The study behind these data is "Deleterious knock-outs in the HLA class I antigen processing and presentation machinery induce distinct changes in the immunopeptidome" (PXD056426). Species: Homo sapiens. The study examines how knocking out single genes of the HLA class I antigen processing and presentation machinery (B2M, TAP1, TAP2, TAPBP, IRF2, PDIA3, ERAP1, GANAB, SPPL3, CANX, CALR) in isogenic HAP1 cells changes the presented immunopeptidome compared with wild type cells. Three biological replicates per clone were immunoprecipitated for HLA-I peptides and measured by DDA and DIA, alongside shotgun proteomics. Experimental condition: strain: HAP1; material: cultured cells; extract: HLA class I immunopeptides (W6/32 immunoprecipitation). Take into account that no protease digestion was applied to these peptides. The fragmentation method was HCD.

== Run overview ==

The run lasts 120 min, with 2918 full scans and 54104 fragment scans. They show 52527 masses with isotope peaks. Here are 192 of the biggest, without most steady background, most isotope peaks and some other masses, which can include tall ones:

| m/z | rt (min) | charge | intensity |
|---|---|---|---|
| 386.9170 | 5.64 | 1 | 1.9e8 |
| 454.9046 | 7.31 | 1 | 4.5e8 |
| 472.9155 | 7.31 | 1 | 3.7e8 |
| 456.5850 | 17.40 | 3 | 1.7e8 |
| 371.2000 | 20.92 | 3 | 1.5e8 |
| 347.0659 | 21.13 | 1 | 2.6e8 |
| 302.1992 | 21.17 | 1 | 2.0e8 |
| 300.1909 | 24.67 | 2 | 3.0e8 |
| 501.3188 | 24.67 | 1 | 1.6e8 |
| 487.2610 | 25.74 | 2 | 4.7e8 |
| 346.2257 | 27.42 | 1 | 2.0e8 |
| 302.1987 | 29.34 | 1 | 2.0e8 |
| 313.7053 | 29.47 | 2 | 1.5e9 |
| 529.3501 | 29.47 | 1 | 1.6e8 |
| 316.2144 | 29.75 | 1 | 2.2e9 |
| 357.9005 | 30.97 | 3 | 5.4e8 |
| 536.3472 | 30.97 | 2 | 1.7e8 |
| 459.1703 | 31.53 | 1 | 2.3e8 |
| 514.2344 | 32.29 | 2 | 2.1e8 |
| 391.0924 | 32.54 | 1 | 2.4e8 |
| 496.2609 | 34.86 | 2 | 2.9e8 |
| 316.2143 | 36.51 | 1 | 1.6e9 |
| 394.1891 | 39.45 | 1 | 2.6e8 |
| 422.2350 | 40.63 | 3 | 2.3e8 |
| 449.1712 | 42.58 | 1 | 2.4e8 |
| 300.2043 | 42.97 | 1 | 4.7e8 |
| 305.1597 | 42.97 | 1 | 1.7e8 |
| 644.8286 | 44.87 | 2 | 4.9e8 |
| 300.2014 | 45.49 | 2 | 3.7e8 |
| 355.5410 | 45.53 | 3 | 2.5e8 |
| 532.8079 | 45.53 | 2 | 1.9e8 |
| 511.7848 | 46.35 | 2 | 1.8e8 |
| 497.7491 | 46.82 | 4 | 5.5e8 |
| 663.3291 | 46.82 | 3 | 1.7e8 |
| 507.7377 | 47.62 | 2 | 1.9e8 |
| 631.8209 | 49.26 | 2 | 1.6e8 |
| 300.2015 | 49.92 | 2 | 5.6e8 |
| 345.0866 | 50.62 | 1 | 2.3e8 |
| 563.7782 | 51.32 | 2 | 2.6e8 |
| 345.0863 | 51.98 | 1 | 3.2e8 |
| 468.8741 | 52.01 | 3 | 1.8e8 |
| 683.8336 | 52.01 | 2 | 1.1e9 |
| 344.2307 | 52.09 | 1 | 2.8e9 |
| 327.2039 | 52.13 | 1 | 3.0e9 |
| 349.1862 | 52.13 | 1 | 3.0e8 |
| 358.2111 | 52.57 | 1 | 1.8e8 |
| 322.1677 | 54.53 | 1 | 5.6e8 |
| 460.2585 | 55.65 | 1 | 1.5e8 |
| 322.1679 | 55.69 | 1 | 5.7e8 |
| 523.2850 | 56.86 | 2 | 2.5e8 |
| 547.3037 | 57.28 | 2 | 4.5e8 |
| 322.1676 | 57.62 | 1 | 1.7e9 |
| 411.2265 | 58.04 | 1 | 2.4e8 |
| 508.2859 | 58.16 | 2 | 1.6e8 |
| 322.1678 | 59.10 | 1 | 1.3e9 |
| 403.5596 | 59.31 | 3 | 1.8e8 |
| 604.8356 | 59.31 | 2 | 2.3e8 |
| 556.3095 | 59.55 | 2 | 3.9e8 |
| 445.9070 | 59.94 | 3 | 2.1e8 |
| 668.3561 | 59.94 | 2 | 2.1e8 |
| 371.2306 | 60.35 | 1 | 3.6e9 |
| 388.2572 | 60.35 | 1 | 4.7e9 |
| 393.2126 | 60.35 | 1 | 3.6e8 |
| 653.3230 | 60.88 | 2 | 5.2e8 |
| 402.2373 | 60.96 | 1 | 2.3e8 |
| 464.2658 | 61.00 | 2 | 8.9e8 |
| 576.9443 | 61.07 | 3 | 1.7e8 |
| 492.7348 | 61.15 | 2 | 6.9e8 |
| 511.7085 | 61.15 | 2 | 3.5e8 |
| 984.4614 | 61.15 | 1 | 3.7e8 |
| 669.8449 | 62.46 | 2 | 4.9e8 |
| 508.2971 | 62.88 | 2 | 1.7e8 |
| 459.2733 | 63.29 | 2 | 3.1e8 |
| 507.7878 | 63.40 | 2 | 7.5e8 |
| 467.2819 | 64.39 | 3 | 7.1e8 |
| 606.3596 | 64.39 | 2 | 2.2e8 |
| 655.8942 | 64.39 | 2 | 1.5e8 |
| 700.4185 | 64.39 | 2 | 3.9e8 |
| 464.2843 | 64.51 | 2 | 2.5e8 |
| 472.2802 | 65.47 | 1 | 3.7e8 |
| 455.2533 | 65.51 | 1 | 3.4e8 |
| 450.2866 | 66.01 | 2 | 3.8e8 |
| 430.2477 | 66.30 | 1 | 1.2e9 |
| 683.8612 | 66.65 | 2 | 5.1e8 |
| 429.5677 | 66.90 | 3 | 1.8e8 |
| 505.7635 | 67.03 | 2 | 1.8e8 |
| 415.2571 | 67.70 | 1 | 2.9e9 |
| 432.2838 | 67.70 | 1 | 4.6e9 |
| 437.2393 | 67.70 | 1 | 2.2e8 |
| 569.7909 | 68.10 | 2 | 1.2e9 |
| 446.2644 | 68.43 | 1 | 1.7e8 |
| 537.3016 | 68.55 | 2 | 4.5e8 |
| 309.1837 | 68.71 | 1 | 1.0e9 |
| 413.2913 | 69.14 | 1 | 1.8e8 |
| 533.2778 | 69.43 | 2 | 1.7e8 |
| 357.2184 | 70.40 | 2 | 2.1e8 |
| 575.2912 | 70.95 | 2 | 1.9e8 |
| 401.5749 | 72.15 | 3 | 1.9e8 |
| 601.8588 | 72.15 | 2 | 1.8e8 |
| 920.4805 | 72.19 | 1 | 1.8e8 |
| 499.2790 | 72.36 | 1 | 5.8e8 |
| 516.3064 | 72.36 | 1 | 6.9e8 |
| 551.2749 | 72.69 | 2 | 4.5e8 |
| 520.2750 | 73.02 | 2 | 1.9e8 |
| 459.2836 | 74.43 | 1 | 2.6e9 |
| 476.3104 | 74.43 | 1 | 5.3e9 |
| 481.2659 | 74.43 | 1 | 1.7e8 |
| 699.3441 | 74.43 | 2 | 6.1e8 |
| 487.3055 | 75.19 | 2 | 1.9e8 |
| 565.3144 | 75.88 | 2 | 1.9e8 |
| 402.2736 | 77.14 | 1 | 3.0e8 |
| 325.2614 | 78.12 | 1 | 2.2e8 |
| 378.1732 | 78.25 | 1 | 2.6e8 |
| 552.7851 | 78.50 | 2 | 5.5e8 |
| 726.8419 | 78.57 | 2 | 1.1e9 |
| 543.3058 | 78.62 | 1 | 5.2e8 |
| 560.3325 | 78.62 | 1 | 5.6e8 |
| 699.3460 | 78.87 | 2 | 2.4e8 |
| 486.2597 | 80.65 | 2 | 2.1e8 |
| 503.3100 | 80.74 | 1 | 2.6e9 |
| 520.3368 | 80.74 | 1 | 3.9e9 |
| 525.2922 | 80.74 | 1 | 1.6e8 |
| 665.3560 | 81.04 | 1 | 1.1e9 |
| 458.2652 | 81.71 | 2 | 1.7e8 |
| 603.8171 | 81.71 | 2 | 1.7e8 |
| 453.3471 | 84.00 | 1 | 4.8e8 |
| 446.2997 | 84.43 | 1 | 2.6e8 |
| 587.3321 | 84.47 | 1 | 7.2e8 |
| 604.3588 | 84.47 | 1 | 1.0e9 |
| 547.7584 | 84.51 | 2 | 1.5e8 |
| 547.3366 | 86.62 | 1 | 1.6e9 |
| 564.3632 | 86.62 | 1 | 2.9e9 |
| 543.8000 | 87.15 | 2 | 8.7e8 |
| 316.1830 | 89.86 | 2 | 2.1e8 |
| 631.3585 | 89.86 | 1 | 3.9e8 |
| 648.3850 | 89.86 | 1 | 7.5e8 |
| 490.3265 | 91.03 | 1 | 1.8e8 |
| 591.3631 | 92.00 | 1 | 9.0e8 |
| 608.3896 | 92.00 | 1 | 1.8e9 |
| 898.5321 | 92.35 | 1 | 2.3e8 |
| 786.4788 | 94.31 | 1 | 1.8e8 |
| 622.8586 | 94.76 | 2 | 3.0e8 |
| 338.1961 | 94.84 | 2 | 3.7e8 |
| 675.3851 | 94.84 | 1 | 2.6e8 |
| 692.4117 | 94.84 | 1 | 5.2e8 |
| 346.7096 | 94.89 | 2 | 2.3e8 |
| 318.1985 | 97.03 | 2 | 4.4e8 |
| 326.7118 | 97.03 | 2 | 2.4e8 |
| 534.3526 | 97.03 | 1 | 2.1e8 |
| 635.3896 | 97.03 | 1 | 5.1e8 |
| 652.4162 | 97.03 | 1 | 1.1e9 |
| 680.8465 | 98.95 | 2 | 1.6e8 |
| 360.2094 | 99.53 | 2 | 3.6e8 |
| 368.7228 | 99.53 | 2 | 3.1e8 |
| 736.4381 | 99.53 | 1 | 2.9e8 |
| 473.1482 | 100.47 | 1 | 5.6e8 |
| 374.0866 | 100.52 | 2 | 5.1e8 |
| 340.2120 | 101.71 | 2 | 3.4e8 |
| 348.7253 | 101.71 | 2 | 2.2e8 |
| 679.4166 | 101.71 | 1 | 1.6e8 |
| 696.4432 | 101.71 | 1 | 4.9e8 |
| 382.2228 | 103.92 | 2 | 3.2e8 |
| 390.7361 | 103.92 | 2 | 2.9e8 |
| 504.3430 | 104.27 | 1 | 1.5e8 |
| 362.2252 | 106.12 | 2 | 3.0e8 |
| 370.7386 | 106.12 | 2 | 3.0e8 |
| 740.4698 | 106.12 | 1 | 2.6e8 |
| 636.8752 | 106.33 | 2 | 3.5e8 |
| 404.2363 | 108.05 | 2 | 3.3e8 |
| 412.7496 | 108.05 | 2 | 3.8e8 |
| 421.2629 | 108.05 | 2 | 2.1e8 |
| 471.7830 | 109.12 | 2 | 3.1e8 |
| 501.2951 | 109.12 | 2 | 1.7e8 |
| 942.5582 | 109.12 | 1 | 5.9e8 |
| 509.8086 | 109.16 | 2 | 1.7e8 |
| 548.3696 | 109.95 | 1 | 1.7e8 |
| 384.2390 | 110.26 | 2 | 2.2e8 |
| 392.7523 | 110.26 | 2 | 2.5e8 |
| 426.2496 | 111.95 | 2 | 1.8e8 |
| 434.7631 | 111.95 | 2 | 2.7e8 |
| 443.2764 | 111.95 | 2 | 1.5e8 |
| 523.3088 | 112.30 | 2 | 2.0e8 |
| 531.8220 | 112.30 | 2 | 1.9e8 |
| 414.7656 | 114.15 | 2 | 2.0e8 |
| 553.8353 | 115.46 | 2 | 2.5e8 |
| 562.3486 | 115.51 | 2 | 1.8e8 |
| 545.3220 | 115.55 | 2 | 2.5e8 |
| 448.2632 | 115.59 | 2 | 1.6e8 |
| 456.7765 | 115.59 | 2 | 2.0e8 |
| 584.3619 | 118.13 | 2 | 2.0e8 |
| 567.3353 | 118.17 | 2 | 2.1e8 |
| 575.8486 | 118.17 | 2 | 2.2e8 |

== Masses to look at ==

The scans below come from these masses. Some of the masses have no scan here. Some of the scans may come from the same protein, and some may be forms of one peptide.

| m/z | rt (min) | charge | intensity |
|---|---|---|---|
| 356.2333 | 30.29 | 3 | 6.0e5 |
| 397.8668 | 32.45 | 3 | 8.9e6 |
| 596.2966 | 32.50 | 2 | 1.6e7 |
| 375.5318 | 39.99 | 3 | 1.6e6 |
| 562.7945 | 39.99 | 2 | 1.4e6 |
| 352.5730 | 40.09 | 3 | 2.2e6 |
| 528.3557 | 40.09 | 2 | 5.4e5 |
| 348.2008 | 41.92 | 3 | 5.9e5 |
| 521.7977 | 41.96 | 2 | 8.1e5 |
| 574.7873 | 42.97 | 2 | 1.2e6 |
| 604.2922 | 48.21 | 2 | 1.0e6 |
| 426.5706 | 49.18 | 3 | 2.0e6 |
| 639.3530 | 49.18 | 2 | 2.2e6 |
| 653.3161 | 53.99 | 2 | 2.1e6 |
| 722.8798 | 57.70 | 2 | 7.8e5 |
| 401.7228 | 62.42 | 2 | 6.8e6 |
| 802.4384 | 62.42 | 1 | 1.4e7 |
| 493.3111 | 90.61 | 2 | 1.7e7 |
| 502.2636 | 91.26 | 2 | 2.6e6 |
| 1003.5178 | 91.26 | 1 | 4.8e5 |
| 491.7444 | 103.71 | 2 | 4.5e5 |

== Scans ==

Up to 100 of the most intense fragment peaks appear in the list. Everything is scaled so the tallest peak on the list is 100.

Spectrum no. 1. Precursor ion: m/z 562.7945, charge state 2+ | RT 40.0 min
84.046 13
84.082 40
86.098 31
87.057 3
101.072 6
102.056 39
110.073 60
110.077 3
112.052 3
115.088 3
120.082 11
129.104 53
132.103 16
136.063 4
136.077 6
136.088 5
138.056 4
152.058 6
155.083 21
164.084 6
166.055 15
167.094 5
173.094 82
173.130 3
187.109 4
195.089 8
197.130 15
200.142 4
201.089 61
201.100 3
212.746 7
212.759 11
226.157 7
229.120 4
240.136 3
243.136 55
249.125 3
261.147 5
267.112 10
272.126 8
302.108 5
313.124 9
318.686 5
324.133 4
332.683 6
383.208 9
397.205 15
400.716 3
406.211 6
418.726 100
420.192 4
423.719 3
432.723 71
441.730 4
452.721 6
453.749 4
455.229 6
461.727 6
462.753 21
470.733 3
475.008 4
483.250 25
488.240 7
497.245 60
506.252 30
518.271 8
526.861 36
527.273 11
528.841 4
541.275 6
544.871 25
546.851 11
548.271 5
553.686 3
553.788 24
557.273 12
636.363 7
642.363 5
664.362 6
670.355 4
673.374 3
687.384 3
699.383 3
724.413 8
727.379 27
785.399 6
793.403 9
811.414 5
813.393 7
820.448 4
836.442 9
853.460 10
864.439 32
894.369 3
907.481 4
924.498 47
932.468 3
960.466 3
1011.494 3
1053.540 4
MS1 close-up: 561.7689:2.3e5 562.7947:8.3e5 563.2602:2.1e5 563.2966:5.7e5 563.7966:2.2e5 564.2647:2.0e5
Proposed sequence: AEAERLGHEL (almost certain, 99%)
Peak identities:
  173.094 a2
  432.723 b8^2+
  201.089 b2
  110.073 imm H
  497.245 b9^2+
  243.136 y2-H2O
  924.498 y8
  102.056 imm E
  864.439 b8
  86.098 imm L/I
  727.379 b7
  553.788 precursor-H2O^2+
  462.753 y8^2+
  132.103 y1
  84.046 imm E-H2O
  557.273 b5
  527.273 y9^2+
  853.460 y7
  267.112 int. HE
  836.442 a8
  272.126 b3
  724.413 y6
  195.089 int. GH
  518.271 y9-H2O^2+
  488.240 b9-H2O^2+
  455.229 y4
  642.363 a6
  261.147 y2
  167.094 int. GH-CO
  324.133 int. GHE
  1053.540 y9
  453.749 y8-H2O^2+
  670.355 b6
  699.383 a7
  423.719 b8-H2O^2+

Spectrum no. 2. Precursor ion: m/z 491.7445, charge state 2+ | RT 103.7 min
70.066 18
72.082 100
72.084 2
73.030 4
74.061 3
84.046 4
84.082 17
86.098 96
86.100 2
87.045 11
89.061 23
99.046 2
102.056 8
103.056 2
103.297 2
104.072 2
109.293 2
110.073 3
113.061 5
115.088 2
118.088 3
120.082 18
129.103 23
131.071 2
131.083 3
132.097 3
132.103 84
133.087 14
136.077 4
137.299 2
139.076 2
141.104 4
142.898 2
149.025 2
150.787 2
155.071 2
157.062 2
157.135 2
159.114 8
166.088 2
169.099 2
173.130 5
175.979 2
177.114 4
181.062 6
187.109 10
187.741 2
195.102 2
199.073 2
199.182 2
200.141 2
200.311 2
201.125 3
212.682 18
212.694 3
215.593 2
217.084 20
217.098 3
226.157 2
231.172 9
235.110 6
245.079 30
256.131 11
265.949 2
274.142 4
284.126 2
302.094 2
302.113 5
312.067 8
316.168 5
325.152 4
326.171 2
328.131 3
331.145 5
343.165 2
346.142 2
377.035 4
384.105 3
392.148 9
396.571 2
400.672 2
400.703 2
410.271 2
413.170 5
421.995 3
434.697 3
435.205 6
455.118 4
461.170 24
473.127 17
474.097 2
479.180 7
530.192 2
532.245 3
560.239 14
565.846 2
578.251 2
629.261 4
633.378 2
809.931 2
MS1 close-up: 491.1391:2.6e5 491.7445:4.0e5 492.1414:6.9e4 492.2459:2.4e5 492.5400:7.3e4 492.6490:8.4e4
Proposed sequence: DEFSVSSVL (almost certain, 99%)
Peak identities:
  72.082 imm V
  86.098 imm L/I
  132.103 y1
  245.079 b2
  461.170 b4-H2O
  217.084 a2
  120.082 imm F
  560.239 b5-H2O
  256.131 int. SVS-H2O
  187.109 int. SV
  231.172 y2
  392.148 b3
  102.056 imm E
  159.114 int. SV-CO
  479.180 b4
  235.110 int. FS
  274.142 int. SVS
  84.046 imm E-H2O
  217.098 int. FS-H2O
  578.251 b5
  169.099 int. SV-H2O

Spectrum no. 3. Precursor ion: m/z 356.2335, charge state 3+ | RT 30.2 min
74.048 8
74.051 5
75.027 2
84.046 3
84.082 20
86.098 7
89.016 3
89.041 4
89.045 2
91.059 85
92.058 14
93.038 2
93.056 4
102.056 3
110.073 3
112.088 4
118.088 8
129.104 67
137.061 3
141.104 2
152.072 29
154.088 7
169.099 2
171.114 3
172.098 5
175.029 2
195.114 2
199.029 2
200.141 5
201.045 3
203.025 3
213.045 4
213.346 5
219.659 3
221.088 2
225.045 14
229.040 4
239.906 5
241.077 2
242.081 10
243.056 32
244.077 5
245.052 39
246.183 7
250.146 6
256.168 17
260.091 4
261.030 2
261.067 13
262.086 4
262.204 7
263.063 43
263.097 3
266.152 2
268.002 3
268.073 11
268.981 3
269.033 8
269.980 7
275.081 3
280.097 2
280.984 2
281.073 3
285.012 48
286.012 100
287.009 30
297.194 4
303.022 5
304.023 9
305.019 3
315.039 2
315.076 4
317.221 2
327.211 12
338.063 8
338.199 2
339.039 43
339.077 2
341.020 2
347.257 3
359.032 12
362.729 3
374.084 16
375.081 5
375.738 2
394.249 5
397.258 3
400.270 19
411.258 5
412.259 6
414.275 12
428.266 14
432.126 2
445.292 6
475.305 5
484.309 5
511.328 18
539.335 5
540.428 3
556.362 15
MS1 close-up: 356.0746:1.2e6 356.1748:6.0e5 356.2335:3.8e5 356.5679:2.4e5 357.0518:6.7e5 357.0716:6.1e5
Proposed sequence: RLSAKPPAKV (highly likely, 90%)
Peak identities:
  84.082 imm K-NH3
  400.270 a4
  511.328 y5
  256.168 y5^2+
  556.362 b5
  428.266 b4
  327.211 b6^2+
  414.275 y4
  118.088 y1
  246.183 y2
  86.098 imm L/I
  475.305 b9^2+
  411.258 b8^2+
  539.335 b5-NH3
  112.088 imm R-NH3
  317.221 y3
  375.738 b7^2+

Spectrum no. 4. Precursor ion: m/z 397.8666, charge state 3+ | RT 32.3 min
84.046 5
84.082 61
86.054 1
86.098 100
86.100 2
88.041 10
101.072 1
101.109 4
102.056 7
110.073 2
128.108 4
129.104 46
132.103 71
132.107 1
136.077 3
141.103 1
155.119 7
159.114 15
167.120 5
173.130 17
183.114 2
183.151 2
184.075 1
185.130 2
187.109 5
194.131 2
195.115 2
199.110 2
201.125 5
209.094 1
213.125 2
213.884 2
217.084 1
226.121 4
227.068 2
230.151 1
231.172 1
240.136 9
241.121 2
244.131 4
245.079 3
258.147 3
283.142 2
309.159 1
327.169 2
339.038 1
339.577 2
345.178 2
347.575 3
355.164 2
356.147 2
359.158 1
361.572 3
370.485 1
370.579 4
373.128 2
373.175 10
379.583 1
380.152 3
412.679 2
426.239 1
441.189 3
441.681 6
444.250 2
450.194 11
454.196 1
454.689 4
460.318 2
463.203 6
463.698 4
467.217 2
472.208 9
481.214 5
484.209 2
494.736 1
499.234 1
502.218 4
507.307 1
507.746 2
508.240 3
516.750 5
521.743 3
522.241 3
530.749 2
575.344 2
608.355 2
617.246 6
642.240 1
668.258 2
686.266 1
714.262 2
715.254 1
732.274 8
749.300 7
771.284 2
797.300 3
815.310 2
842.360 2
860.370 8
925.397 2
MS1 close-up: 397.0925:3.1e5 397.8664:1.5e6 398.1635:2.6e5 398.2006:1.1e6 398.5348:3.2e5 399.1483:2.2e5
Proposed sequence: KEDEDDKTVL (almost certain, 99%)
Peak identities:
  86.098 imm L/I
  132.103 y1
  84.082 imm K-NH3
  173.130 int. TV-CO
  88.041 imm D
  373.175 b3
  472.208 b8-H2O^2+
  240.136 b2-H2O
  860.370 b7
  732.274 b6
  102.056 imm E
  617.246 b5
  201.125 int. TV
  481.214 b8^2+
  84.046 imm E-H2O
  101.109 a1
  502.218 b4
  244.131 int. DK
  258.147 b2
  522.241 b9-H2O^2+ isotope
  245.079 int. ED
  521.743 b9-H2O^2+
  183.114 int. TV-H2O
  714.262 b6-H2O
  460.318 y4
  355.164 b3-H2O
  530.749 b9^2+
  345.178 a3
  241.121 b2-NH3
  575.344 y5
  484.209 b4-H2O
  227.068 int. ED-H2O
  356.147 b3-NH3
  842.360 b7-H2O
  444.250 int. DKTV
  217.084 int. ED-CO
  231.172 y2
  715.254 b6-NH3
  359.158 int. DDK
  230.151 a2

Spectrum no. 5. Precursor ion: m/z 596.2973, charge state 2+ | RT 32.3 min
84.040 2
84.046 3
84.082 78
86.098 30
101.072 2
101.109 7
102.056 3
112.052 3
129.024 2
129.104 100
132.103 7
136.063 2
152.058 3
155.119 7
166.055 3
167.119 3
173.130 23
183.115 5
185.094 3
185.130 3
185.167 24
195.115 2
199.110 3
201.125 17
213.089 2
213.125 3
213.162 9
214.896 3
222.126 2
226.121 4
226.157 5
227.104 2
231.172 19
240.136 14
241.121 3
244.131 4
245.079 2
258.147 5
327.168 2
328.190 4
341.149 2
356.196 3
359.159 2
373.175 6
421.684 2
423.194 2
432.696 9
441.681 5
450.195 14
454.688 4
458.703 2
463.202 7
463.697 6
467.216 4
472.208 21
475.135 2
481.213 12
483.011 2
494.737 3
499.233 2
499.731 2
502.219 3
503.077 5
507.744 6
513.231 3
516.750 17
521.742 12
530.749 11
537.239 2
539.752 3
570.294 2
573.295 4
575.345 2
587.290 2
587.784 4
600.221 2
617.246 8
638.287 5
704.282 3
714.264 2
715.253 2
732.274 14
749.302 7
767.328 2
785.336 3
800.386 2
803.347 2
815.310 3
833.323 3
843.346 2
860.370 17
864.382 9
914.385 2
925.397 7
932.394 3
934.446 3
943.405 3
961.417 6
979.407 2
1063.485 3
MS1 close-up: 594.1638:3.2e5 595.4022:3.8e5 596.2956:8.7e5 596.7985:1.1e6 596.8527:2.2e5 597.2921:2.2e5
The same neutral mass as scan 4, in a different charge state and at about the same time. Shared peaks include scan 4's b5, b6, b7, b8^2+, b9^2+, y1, y2 and y5.
Proposed sequence: KEDEDDKTVL (almost certain, 99%)
Peak identities:
  84.082 imm K-NH3
  86.098 imm L/I
  472.208 b8-H2O^2+
  231.172 y2
  860.370 b7
  732.274 b6
  240.136 b2-H2O
  521.742 b9-H2O^2+
  481.213 b8^2+
  530.749 b9^2+
  213.162 y2-H2O
  617.246 b5
  132.103 y1
  101.109 a1
  961.417 b8
  373.175 b3
  258.147 b2
  587.784 precursor-NH3^2+
  241.121 b2-NH3
  1063.485 y9
  934.446 y8
  502.219 b4
  84.046 imm E-H2O
  102.056 imm E
  704.282 a6
  943.405 b8-H2O
  715.253 b6-NH3
  475.135 int. DEDD
  421.684 b7-H2O^2+
  587.290 precursor-H2O^2+
  714.264 b6-H2O
  843.346 b7-NH3
  575.345 y5
  600.221 b5-NH3
  359.159 int. DDK

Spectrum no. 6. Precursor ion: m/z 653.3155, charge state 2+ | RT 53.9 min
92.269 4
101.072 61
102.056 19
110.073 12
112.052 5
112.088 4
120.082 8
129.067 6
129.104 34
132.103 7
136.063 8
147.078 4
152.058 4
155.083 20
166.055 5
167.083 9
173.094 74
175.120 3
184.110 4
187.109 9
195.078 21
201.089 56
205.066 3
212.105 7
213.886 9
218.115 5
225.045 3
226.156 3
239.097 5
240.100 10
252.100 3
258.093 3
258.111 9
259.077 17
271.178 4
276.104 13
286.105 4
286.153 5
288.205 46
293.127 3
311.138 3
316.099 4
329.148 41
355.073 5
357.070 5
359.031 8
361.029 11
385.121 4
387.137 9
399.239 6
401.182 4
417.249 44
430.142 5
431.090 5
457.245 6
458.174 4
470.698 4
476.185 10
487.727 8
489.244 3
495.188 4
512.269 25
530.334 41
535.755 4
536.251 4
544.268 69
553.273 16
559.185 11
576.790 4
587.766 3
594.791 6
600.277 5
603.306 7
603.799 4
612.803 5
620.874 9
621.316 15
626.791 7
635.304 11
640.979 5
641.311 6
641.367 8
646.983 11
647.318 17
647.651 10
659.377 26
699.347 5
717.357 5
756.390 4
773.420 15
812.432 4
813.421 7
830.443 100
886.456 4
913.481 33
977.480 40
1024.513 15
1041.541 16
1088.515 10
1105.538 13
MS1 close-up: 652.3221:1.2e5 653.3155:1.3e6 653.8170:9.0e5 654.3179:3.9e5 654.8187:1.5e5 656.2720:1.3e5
Proposed sequence: AEQM[Oxidation]GNELERL (almost certain, 99%)
Peak identities:
  830.443 y7
  173.094 a2
  544.268 y9-H2O^2+
  101.072 imm Q
  201.089 b2
  288.205 y2
  417.249 y3
  329.148 b3
  530.334 y4
  977.480 y8
  913.481 y8-CH4SO
  659.377 y5
  102.056 imm E
  1041.541 y9-CH4SO
  553.273 y9^2+
  773.420 y6
  621.316 precursor-CH4SO^2+
  1105.538 y9
  276.104 int. QM[Oxidation]
  1088.515 y9-NH3
  240.100 int. EQ-H2O
  476.185 b4
  258.111 int. EQ
  641.367 y5-H2O
  813.421 y7-NH3
  132.103 y1
  399.239 y3-H2O
  457.245 y8-CH4SO^2+
  286.153 int. ER
  458.174 b4-H2O
  812.432 y7-H2O
  271.178 y2-NH3
  112.088 imm R-NH3
  756.390 y6-NH3
  205.066 int. M[Oxidation]G
  489.244 y8^2+
  587.766 b10^2+
  311.138 b3-H2O

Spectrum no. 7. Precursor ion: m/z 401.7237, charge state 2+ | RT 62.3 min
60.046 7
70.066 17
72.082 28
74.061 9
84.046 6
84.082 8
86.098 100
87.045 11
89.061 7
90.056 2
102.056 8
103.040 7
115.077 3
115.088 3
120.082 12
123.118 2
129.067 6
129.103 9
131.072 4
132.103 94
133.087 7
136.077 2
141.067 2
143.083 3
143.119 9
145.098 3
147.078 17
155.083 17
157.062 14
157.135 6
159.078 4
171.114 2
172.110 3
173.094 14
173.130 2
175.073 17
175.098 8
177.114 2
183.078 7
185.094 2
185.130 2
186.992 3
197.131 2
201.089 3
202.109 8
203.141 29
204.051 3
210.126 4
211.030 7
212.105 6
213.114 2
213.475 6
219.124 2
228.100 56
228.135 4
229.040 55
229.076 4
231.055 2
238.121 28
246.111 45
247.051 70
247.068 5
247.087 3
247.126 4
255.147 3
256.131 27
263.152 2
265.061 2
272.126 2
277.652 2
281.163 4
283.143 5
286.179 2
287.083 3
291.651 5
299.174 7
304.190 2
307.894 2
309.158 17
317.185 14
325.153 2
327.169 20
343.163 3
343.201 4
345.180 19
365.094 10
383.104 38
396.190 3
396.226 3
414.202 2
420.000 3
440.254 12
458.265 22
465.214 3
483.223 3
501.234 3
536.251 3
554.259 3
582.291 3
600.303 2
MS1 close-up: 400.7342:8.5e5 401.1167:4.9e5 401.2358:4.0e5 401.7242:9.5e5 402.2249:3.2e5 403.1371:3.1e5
Proposed sequence: SSAVPGTAL (almost certain, 99%)
Peak identities:
  86.098 imm L/I
  132.103 y1
  228.100 b3-H2O
  246.111 b3
  203.141 y2
  238.121 int. PGT-H2O
  72.082 imm V
  256.131 int. PGT
  458.265 y5
  327.169 b4-H2O
  345.180 b4
  147.078 a2
  70.066 imm P
  175.073 b2
  155.083 int. PG
  317.185 a4
  157.062 b2-H2O
  173.094 int. TA
  440.254 y5-H2O
  74.061 imm T
  143.119 int. AV-CO
  60.046 a1
  159.078 int. SA
  343.201 y4-H2O
  582.291 b7-H2O
  145.098 int. TA-CO
  171.114 int. AV
  304.190 y3
  600.303 b7
  141.067 int. SA-H2O
  286.179 y3-H2O
  185.130 y2-H2O
  197.131 int. VP

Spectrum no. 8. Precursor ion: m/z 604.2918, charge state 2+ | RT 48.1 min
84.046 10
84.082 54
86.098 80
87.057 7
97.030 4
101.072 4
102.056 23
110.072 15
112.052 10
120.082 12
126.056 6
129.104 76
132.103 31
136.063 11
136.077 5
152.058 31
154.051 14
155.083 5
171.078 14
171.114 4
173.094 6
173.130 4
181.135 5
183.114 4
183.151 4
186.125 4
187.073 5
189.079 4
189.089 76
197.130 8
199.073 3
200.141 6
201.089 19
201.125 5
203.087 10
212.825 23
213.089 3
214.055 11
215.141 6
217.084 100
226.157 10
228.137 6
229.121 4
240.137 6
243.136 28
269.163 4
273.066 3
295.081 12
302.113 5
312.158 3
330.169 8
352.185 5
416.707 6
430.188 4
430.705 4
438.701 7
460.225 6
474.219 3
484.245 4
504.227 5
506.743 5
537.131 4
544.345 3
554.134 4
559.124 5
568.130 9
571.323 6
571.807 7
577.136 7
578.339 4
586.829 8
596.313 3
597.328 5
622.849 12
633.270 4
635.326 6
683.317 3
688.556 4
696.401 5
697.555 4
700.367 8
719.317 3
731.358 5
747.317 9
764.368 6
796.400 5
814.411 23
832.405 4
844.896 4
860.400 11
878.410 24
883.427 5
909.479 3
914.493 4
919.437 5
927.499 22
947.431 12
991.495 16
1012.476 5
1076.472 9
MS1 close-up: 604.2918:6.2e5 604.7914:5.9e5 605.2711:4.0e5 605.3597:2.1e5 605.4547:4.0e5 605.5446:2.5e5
Proposed sequence: SELNERM[Oxidation]AEL (almost certain, 99%)
Peak identities:
  217.084 b2
  86.098 imm L/I
  189.089 a2
  132.103 y1
  243.136 y2-H2O
  878.410 y7
  102.056 imm E
  814.411 y7-CH4SO
  927.499 y8-CH4SO
  991.495 y8
  947.431 b8
  860.400 y7-H2O
  84.046 imm E-H2O
  1076.472 b9
  330.169 b3
  700.367 y6-CH4SO
  438.701 b7^2+
  87.057 imm N
  571.323 y5-CH4SO
  764.368 y6
  635.326 y5
  883.427 b8-CH4SO
  919.437 a8
  1012.476 b9-CH4SO
  504.227 int. ERM[Oxidation]A
  430.188 b7-NH3^2+
  430.705 y7-H2O^2+
  474.219 b8^2+
  312.158 b3-H2O
  199.073 b2-H2O

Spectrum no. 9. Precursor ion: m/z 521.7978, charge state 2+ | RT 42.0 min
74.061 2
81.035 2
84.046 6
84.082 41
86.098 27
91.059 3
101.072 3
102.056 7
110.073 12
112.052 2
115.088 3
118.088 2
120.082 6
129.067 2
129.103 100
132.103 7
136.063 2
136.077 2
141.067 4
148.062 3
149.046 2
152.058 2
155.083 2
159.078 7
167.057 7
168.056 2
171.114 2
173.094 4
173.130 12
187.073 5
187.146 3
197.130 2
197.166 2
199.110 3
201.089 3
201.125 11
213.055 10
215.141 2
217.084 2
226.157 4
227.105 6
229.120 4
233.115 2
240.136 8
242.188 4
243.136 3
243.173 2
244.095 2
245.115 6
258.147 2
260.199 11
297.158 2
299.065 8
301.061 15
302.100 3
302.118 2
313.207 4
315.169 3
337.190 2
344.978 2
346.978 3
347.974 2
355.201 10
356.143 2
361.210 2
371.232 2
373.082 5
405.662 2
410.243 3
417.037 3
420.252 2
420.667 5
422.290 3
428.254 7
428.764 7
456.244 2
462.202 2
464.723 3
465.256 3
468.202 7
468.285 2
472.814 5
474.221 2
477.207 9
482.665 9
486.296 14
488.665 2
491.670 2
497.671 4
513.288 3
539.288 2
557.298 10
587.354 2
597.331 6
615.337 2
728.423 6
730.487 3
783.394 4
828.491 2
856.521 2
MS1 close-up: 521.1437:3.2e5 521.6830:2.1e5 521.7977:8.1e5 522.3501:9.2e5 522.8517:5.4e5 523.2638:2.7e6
Proposed sequence: GEKLEPEKL (almost certain, 99%)
Peak identities:
  84.082 imm K-NH3
  86.098 imm L/I
  486.296 y4
  260.199 y2
  557.298 b5
  355.201 int. PEK
  102.056 imm E
  428.254 b4
  132.103 y1
  159.078 a2
  428.764 y7^2+
  597.331 y5-H2O
  728.423 y6
  84.046 imm E-H2O
  187.073 b2
  783.394 b7
  242.188 y2-H2O
  315.169 b3
  410.243 b4-H2O
  513.288 precursor-NH3^2+
  539.288 b5-H2O
  297.158 b3-H2O
  615.337 y5
  371.232 y3-H2O
  468.285 y4-H2O
  420.252 y7-NH3^2+
  356.143 int. EPE
  856.521 y7
  337.190 int. PEK-H2O
  456.244 b8^2+
  243.173 y2-NH3

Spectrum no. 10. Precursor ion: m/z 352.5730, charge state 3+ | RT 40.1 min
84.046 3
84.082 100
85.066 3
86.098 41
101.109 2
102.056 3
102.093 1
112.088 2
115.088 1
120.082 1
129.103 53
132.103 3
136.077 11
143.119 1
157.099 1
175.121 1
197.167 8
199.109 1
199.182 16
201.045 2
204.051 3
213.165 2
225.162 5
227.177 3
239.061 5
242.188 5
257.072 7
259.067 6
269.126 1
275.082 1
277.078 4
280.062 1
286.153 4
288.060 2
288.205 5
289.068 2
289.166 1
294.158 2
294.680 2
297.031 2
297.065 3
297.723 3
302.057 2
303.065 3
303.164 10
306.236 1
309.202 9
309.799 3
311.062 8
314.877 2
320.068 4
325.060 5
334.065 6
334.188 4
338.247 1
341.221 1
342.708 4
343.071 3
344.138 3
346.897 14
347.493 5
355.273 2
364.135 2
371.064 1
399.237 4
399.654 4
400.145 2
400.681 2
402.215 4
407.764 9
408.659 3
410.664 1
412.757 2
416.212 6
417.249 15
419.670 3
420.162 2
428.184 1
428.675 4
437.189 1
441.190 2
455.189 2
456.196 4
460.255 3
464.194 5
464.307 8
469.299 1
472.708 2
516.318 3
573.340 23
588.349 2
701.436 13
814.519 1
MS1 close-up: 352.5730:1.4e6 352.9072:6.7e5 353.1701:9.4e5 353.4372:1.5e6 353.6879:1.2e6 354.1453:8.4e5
Proposed sequence: KLIKGVERL (almost certain, 99%)
Peak identities:
  84.082 imm K-NH3
  86.098 imm L/I
  573.340 y5
  417.249 y3
  346.897 precursor-NH3^3+
  701.436 y6
  407.764 y7^2+
  464.307 y8^2+
  225.162 b2-NH3
  288.205 y2
  242.188 b2
  342.708 y6-NH3^2+
  399.237 y3-H2O
  516.318 y4
  102.056 imm E
  84.046 imm E-H2O
  132.103 y1
  112.088 imm R-NH3
  101.109 a1
  355.273 b3
  338.247 b3-NH3
  814.519 y7

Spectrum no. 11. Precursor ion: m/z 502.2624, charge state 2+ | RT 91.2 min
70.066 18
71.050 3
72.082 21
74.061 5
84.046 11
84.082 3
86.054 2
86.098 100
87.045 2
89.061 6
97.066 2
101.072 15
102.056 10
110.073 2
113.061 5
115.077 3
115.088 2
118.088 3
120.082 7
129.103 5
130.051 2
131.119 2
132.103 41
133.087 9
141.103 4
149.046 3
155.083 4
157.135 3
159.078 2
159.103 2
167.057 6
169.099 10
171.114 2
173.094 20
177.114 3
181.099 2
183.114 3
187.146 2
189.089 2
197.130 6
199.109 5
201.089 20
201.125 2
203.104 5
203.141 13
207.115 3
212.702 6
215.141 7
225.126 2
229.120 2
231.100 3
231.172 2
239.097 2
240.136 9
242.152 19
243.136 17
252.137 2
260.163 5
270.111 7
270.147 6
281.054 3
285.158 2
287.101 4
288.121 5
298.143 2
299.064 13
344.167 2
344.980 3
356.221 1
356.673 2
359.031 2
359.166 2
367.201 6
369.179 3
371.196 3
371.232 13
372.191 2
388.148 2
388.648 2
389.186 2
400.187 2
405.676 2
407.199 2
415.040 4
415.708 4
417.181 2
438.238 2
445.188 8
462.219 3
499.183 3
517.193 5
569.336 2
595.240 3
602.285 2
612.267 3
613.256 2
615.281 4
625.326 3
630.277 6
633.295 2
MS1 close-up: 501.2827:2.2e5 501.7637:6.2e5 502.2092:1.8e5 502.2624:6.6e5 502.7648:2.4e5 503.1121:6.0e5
Proposed sequence: AESFPTPAAL (almost certain, 99%)
Peak identities:
  86.098 imm L/I
  132.103 y1
  173.094 a2
  201.089 b2
  70.066 imm P
  371.232 y4
  203.141 y2
  84.046 imm E-H2O
  169.099 int. PA
  102.056 imm E
  240.136 int. PAA
  120.082 imm F
  270.111 b3-H2O
  367.201 int. PTPA
  270.147 int. TPA
  199.109 int. PT
  74.061 imm T
  288.121 b3
  615.281 b6-H2O
  141.103 int. PA-CO
  417.181 b4-H2O
  171.114 int. PT-CO
  438.238 int. PTPAA
  252.137 int. TPA-H2O
  569.336 y6
  181.099 int. PT-H2O
  633.295 b6

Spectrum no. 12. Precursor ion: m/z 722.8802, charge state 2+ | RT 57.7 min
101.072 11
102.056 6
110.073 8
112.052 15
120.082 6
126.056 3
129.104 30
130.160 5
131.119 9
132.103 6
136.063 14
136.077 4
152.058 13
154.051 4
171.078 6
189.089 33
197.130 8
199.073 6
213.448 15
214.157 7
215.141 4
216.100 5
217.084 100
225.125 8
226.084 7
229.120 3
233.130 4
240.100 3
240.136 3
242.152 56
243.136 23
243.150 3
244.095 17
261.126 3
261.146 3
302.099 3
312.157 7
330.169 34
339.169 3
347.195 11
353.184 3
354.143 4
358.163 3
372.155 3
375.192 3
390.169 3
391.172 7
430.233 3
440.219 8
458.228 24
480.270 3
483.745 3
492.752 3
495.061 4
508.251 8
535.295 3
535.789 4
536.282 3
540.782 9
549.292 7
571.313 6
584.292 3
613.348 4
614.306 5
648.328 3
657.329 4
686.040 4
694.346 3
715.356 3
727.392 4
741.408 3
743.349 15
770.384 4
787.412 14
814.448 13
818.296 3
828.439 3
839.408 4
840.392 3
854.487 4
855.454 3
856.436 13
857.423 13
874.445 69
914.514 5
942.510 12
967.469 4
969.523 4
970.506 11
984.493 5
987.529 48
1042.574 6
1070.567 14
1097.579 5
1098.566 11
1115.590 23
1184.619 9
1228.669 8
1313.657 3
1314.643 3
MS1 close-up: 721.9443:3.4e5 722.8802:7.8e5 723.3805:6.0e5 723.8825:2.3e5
Proposed sequence: SELQISRQQNEL (almost certain, 99%)
Peak identities:
  217.084 b2
  874.445 y7
  242.152 int. LQ
  987.529 y8
  330.169 b3
  189.089 a2
  458.228 b4
  243.136 y2-H2O
  1115.590 y9
  244.095 int. NE
  1070.567 b9
  787.412 y6
  857.423 y7-NH3
  856.436 y7-H2O
  814.448 b7
  942.510 b8
  1098.566 y9-NH3
  101.072 imm Q
  970.506 y8-NH3
  1184.619 b10
  1228.669 y10
  440.219 b4-H2O
  549.292 y9-H2O^2+
  214.157 int. LQ-CO
  312.157 b3-H2O
  226.084 int. NE-H2O
  1042.574 a9
  102.056 imm E
  132.103 y1
  199.073 b2-H2O
  571.313 b5
  216.100 int. NE-CO
  914.514 a8
  1097.579 y9-H2O
  770.384 y6-NH3
  657.329 b11^2+
  969.523 y8-H2O
  535.789 b9^2+
  354.143 int. QNE-H2O
  1313.657 b11
  358.163 y3-NH3
  375.192 y3
  372.155 int. QNE
  1314.643 b11 isotope
  261.146 y2
  536.282 b9^2+ isotope
  648.328 b11-H2O^2+
  584.292 b10-NH3^2+
  430.233 a4

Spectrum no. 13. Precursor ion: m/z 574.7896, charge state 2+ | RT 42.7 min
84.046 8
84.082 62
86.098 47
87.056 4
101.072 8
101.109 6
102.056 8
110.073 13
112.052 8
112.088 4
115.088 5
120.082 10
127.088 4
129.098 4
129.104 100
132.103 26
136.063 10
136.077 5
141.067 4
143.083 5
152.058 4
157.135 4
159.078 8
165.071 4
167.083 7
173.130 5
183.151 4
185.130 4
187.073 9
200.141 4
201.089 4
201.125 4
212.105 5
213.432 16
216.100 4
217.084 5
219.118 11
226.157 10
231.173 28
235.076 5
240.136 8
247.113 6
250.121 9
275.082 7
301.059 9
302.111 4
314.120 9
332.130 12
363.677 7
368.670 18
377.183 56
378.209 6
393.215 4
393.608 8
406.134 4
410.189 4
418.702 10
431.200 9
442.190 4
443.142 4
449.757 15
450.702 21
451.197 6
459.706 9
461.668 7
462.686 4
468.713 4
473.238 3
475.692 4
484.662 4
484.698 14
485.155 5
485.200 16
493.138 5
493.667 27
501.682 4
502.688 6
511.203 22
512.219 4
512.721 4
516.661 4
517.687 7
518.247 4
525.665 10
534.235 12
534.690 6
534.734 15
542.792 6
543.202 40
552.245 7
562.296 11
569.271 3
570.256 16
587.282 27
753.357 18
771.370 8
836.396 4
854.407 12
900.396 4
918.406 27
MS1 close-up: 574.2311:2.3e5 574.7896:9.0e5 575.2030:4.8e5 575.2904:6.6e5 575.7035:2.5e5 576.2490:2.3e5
Proposed sequence: KEQSNPSM[Oxidation]VL (almost certain, 99%)
Peak identities:
  84.082 imm K-NH3
  377.183 b7-H2O^2+
  86.098 imm L/I
  231.173 y2
  918.406 b8
  587.282 b5
  132.103 y1
  450.702 b8-H2O^2+
  753.357 b7-H2O
  570.256 b5-NH3
  332.130 int. PSM[Oxidation]
  854.407 b8-CH4SO
  562.296 y5
  431.200 int. PSM[Oxidation]V
  459.706 b8^2+
  314.120 int. PSM[Oxidation]-H2O
  240.136 b2-H2O
  101.072 imm Q
  102.056 imm E
  84.046 imm E-H2O
  771.370 b7
  542.792 precursor-CH4SO^2+
  378.209 y3
  451.197 b8-NH3^2+
  101.109 a1
  87.056 imm N
  900.396 b8-H2O
  569.271 b5-H2O
  473.238 b4

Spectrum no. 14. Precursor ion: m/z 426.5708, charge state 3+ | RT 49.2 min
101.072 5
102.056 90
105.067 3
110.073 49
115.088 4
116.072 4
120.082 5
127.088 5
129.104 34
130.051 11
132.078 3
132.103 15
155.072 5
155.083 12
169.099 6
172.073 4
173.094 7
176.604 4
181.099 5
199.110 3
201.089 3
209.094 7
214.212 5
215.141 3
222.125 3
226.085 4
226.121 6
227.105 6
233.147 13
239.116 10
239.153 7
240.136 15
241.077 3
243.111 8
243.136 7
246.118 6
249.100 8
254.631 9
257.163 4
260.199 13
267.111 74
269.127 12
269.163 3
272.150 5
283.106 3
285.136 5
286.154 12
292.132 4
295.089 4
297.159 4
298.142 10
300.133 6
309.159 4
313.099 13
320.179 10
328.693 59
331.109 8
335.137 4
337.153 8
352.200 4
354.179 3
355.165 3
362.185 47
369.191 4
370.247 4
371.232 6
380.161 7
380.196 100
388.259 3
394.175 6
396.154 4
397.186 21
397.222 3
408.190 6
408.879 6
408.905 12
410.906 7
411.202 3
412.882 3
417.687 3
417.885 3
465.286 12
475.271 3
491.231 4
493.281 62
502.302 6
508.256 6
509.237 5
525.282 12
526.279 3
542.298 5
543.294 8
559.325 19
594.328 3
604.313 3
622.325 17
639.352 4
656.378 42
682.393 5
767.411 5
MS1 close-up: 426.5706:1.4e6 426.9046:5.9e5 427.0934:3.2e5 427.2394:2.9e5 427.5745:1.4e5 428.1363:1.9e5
Proposed sequence: HEIIEPGNQKL (almost certain, 99%)
Peak identities:
  380.196 b3
  102.056 imm E
  267.111 b2
  493.281 b4
  328.693 y6^2+
  110.073 imm H
  362.185 b3-H2O
  656.378 y6
  397.186 int. PGNQ
  559.325 y5
  622.325 b5
  132.103 y1
  260.199 y2
  269.127 int. PGN
  465.286 a4
  525.282 int. PGNQK
  155.083 int. PG
  239.116 a2
  320.179 y6-NH3^2+
  249.100 b2-H2O
  243.111 int. NQ
  243.136 int. EI
  209.094 int. EP-H2O
  227.105 int. EP
  300.133 int. GNQ
  502.302 y4
  371.232 y3-NH3
  127.088 int. PG-CO
  101.072 imm Q
  542.298 y5-NH3
  767.411 y7-H2O
  370.247 y3-H2O
  352.200 a3
  639.352 y6-NH3
  172.073 int. GN
  257.163 int. QK
  604.313 b5-H2O
  199.110 int. EP-CO
  388.259 y3
  526.279 int. PGNQK isotope
  215.141 int. EI-CO
  475.271 b4-H2O
  594.328 a5

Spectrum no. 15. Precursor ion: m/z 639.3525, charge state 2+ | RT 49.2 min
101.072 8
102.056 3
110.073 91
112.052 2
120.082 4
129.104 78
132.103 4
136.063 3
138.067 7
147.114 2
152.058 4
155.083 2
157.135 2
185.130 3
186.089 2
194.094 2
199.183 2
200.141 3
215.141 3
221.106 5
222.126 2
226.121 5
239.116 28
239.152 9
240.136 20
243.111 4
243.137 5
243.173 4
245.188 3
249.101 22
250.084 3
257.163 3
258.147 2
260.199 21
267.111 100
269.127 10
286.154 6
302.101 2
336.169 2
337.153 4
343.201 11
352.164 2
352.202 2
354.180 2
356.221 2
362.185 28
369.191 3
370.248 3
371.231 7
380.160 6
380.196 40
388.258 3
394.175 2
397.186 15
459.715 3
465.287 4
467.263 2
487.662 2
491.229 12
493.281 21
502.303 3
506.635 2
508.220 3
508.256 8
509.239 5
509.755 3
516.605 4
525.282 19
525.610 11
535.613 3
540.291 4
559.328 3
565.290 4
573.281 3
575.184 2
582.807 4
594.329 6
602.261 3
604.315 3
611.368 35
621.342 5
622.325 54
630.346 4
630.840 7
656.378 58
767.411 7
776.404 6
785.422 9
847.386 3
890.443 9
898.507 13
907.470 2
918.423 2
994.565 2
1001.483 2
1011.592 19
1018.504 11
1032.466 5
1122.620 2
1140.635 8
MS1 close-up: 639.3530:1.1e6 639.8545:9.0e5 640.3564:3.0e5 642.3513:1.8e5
The same neutral mass as scan 14, at another charge and at about the same time. Shared peaks include that scan's b4, b5, y1, y2, y3, y4, y5 and y6.
Proposed sequence: HEIIEPGNQKL (almost certain, 99%)
Peak identities:
  267.111 b2
  110.073 imm H
  656.378 y6
  622.325 b5
  380.196 b3
  239.116 a2
  362.185 b3-H2O
  249.101 b2-H2O
  260.199 y2
  493.281 b4
  1011.592 y9
  525.282 int. PGNQK
  397.186 int. PGNQ
  898.507 y8
  1018.504 b9
  269.127 int. PGN
  785.422 y7
  890.443 b8
  1140.635 y10
  101.072 imm Q
  767.411 y7-H2O
  371.231 y3-NH3
  630.840 precursor-NH3^2+
  776.404 b7
  594.329 a5
  243.137 int. EI
  630.346 precursor-H2O^2+
  132.103 y1
  565.290 b10-NH3^2+
  243.111 int. NQ
  465.287 a4
  243.173 y2-NH3
  388.258 y3
  257.163 int. QK
  509.755 b9^2+
  102.056 imm E
  215.141 int. EI-CO
  370.248 y3-H2O
  502.303 y4
  559.328 y5
  604.315 b5-H2O
  1001.483 b9-NH3
  356.221 int. EII
  155.083 int. PG
  352.202 a3
  1122.620 y10-H2O
  994.565 y9-NH3

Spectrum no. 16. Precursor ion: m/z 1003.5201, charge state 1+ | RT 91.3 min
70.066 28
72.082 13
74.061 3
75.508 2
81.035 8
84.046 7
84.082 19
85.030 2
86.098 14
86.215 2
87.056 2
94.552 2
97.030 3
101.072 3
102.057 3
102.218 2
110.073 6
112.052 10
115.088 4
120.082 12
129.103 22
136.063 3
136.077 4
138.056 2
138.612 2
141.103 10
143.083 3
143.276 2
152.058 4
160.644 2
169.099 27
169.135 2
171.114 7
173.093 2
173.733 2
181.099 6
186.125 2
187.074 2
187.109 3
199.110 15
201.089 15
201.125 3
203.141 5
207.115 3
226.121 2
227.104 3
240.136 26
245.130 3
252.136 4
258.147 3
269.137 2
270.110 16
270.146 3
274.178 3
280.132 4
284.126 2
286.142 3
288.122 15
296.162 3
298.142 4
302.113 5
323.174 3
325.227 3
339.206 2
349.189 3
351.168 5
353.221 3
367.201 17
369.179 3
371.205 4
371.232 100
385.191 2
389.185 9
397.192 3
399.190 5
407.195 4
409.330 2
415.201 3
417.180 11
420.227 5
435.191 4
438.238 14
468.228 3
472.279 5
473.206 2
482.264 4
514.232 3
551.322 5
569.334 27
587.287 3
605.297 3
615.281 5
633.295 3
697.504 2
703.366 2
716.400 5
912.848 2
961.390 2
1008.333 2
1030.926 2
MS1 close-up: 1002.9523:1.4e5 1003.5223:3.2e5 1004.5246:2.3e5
Same neutral mass as scan 11, at another charge and at about the same time. The peaks in common include that scan's b2, b3, b6, y2, y4 and y6.
Proposed sequence: AESFPTPAAL (almost certain, 99%)
Peak identities:
  371.232 y4
  70.066 imm P
  569.334 y6
  240.136 int. PAA
  367.201 int. PTPA
  201.089 b2
  288.122 b3
  86.098 imm L/I
  438.238 int. PTPAA
  120.082 imm F
  84.046 imm E-H2O
  203.141 y2
  472.279 y5
  551.322 y6-H2O
  716.400 y7
  615.281 b6-H2O
  407.195 a4
  435.191 b4
  252.136 int. TPA-H2O
  296.162 int. PTP
  353.221 y4-H2O
  74.061 imm T
  633.295 b6
  274.178 y3
  514.232 b5-H2O
  605.297 a6
  270.146 int. TPA
  102.057 imm E
  173.093 a2

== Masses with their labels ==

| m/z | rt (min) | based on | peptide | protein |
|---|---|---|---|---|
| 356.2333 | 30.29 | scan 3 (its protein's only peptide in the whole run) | RLSAKPPAKV | HMGN1 (rests on one peptide) |
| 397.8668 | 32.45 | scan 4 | KEDEDDKTVL | HSP90B1 (or a close relative) |
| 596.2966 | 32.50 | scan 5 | KEDEDDKTVL | HSP90B1 (or a close relative) |
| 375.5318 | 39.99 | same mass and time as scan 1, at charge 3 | AEAERLGHEL | NUMA1 |
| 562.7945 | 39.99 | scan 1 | AEAERLGHEL | NUMA1 |
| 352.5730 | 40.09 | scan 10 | KLIKGVERL | TNKS (or a close relative) |
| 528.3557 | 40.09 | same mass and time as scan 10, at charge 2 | KLIKGVERL | TNKS (or a close relative) |
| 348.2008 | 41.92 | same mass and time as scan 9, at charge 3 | GEKLEPEKL | ADNP2 |
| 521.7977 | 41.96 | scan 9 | GEKLEPEKL | ADNP2 |
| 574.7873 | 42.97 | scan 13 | KEQSNPSM[Oxidation]VL | ROCK1 |
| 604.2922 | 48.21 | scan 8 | SELNERM[Oxidation]AEL | CDC42BPB |
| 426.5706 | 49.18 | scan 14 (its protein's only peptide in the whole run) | HEIIEPGNQKL | ALMS1 (rests on one peptide) |
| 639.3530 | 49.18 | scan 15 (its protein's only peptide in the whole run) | HEIIEPGNQKL | ALMS1 (rests on one peptide) |
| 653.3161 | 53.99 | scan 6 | AEQM[Oxidation]GNELERL | NUMA1 |
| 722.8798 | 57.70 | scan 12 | SELQISRQQNEL | NUMA1 |
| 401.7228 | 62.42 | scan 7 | SSAVPGTAL | RAD54L2 |
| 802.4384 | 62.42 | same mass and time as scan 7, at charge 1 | SSAVPGTAL | RAD54L2 |
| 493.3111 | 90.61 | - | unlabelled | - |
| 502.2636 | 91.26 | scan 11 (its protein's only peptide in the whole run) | AESFPTPAAL | INSM1 (rests on one peptide) |
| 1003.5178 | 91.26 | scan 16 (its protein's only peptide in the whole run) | AESFPTPAAL | INSM1 (rests on one peptide) |
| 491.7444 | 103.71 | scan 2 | DEFSVSSVL | CDC42BPB |

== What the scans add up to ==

- Scans 1, 6 and 12: 3 peptides of Nuclear mitotic apparatus protein 1 (NUMA1, Q14980). These scans cover residues 863-874, 974-984 and 1650-1659 of its 2115 residues.
- Scans 2 and 8: 2 peptides of Serine/threonine-protein kinase MRCK beta (CDC42BPB, Q9Y5S2). These scans cover residues 578-587 and 1152-1160 of its 1711 residues.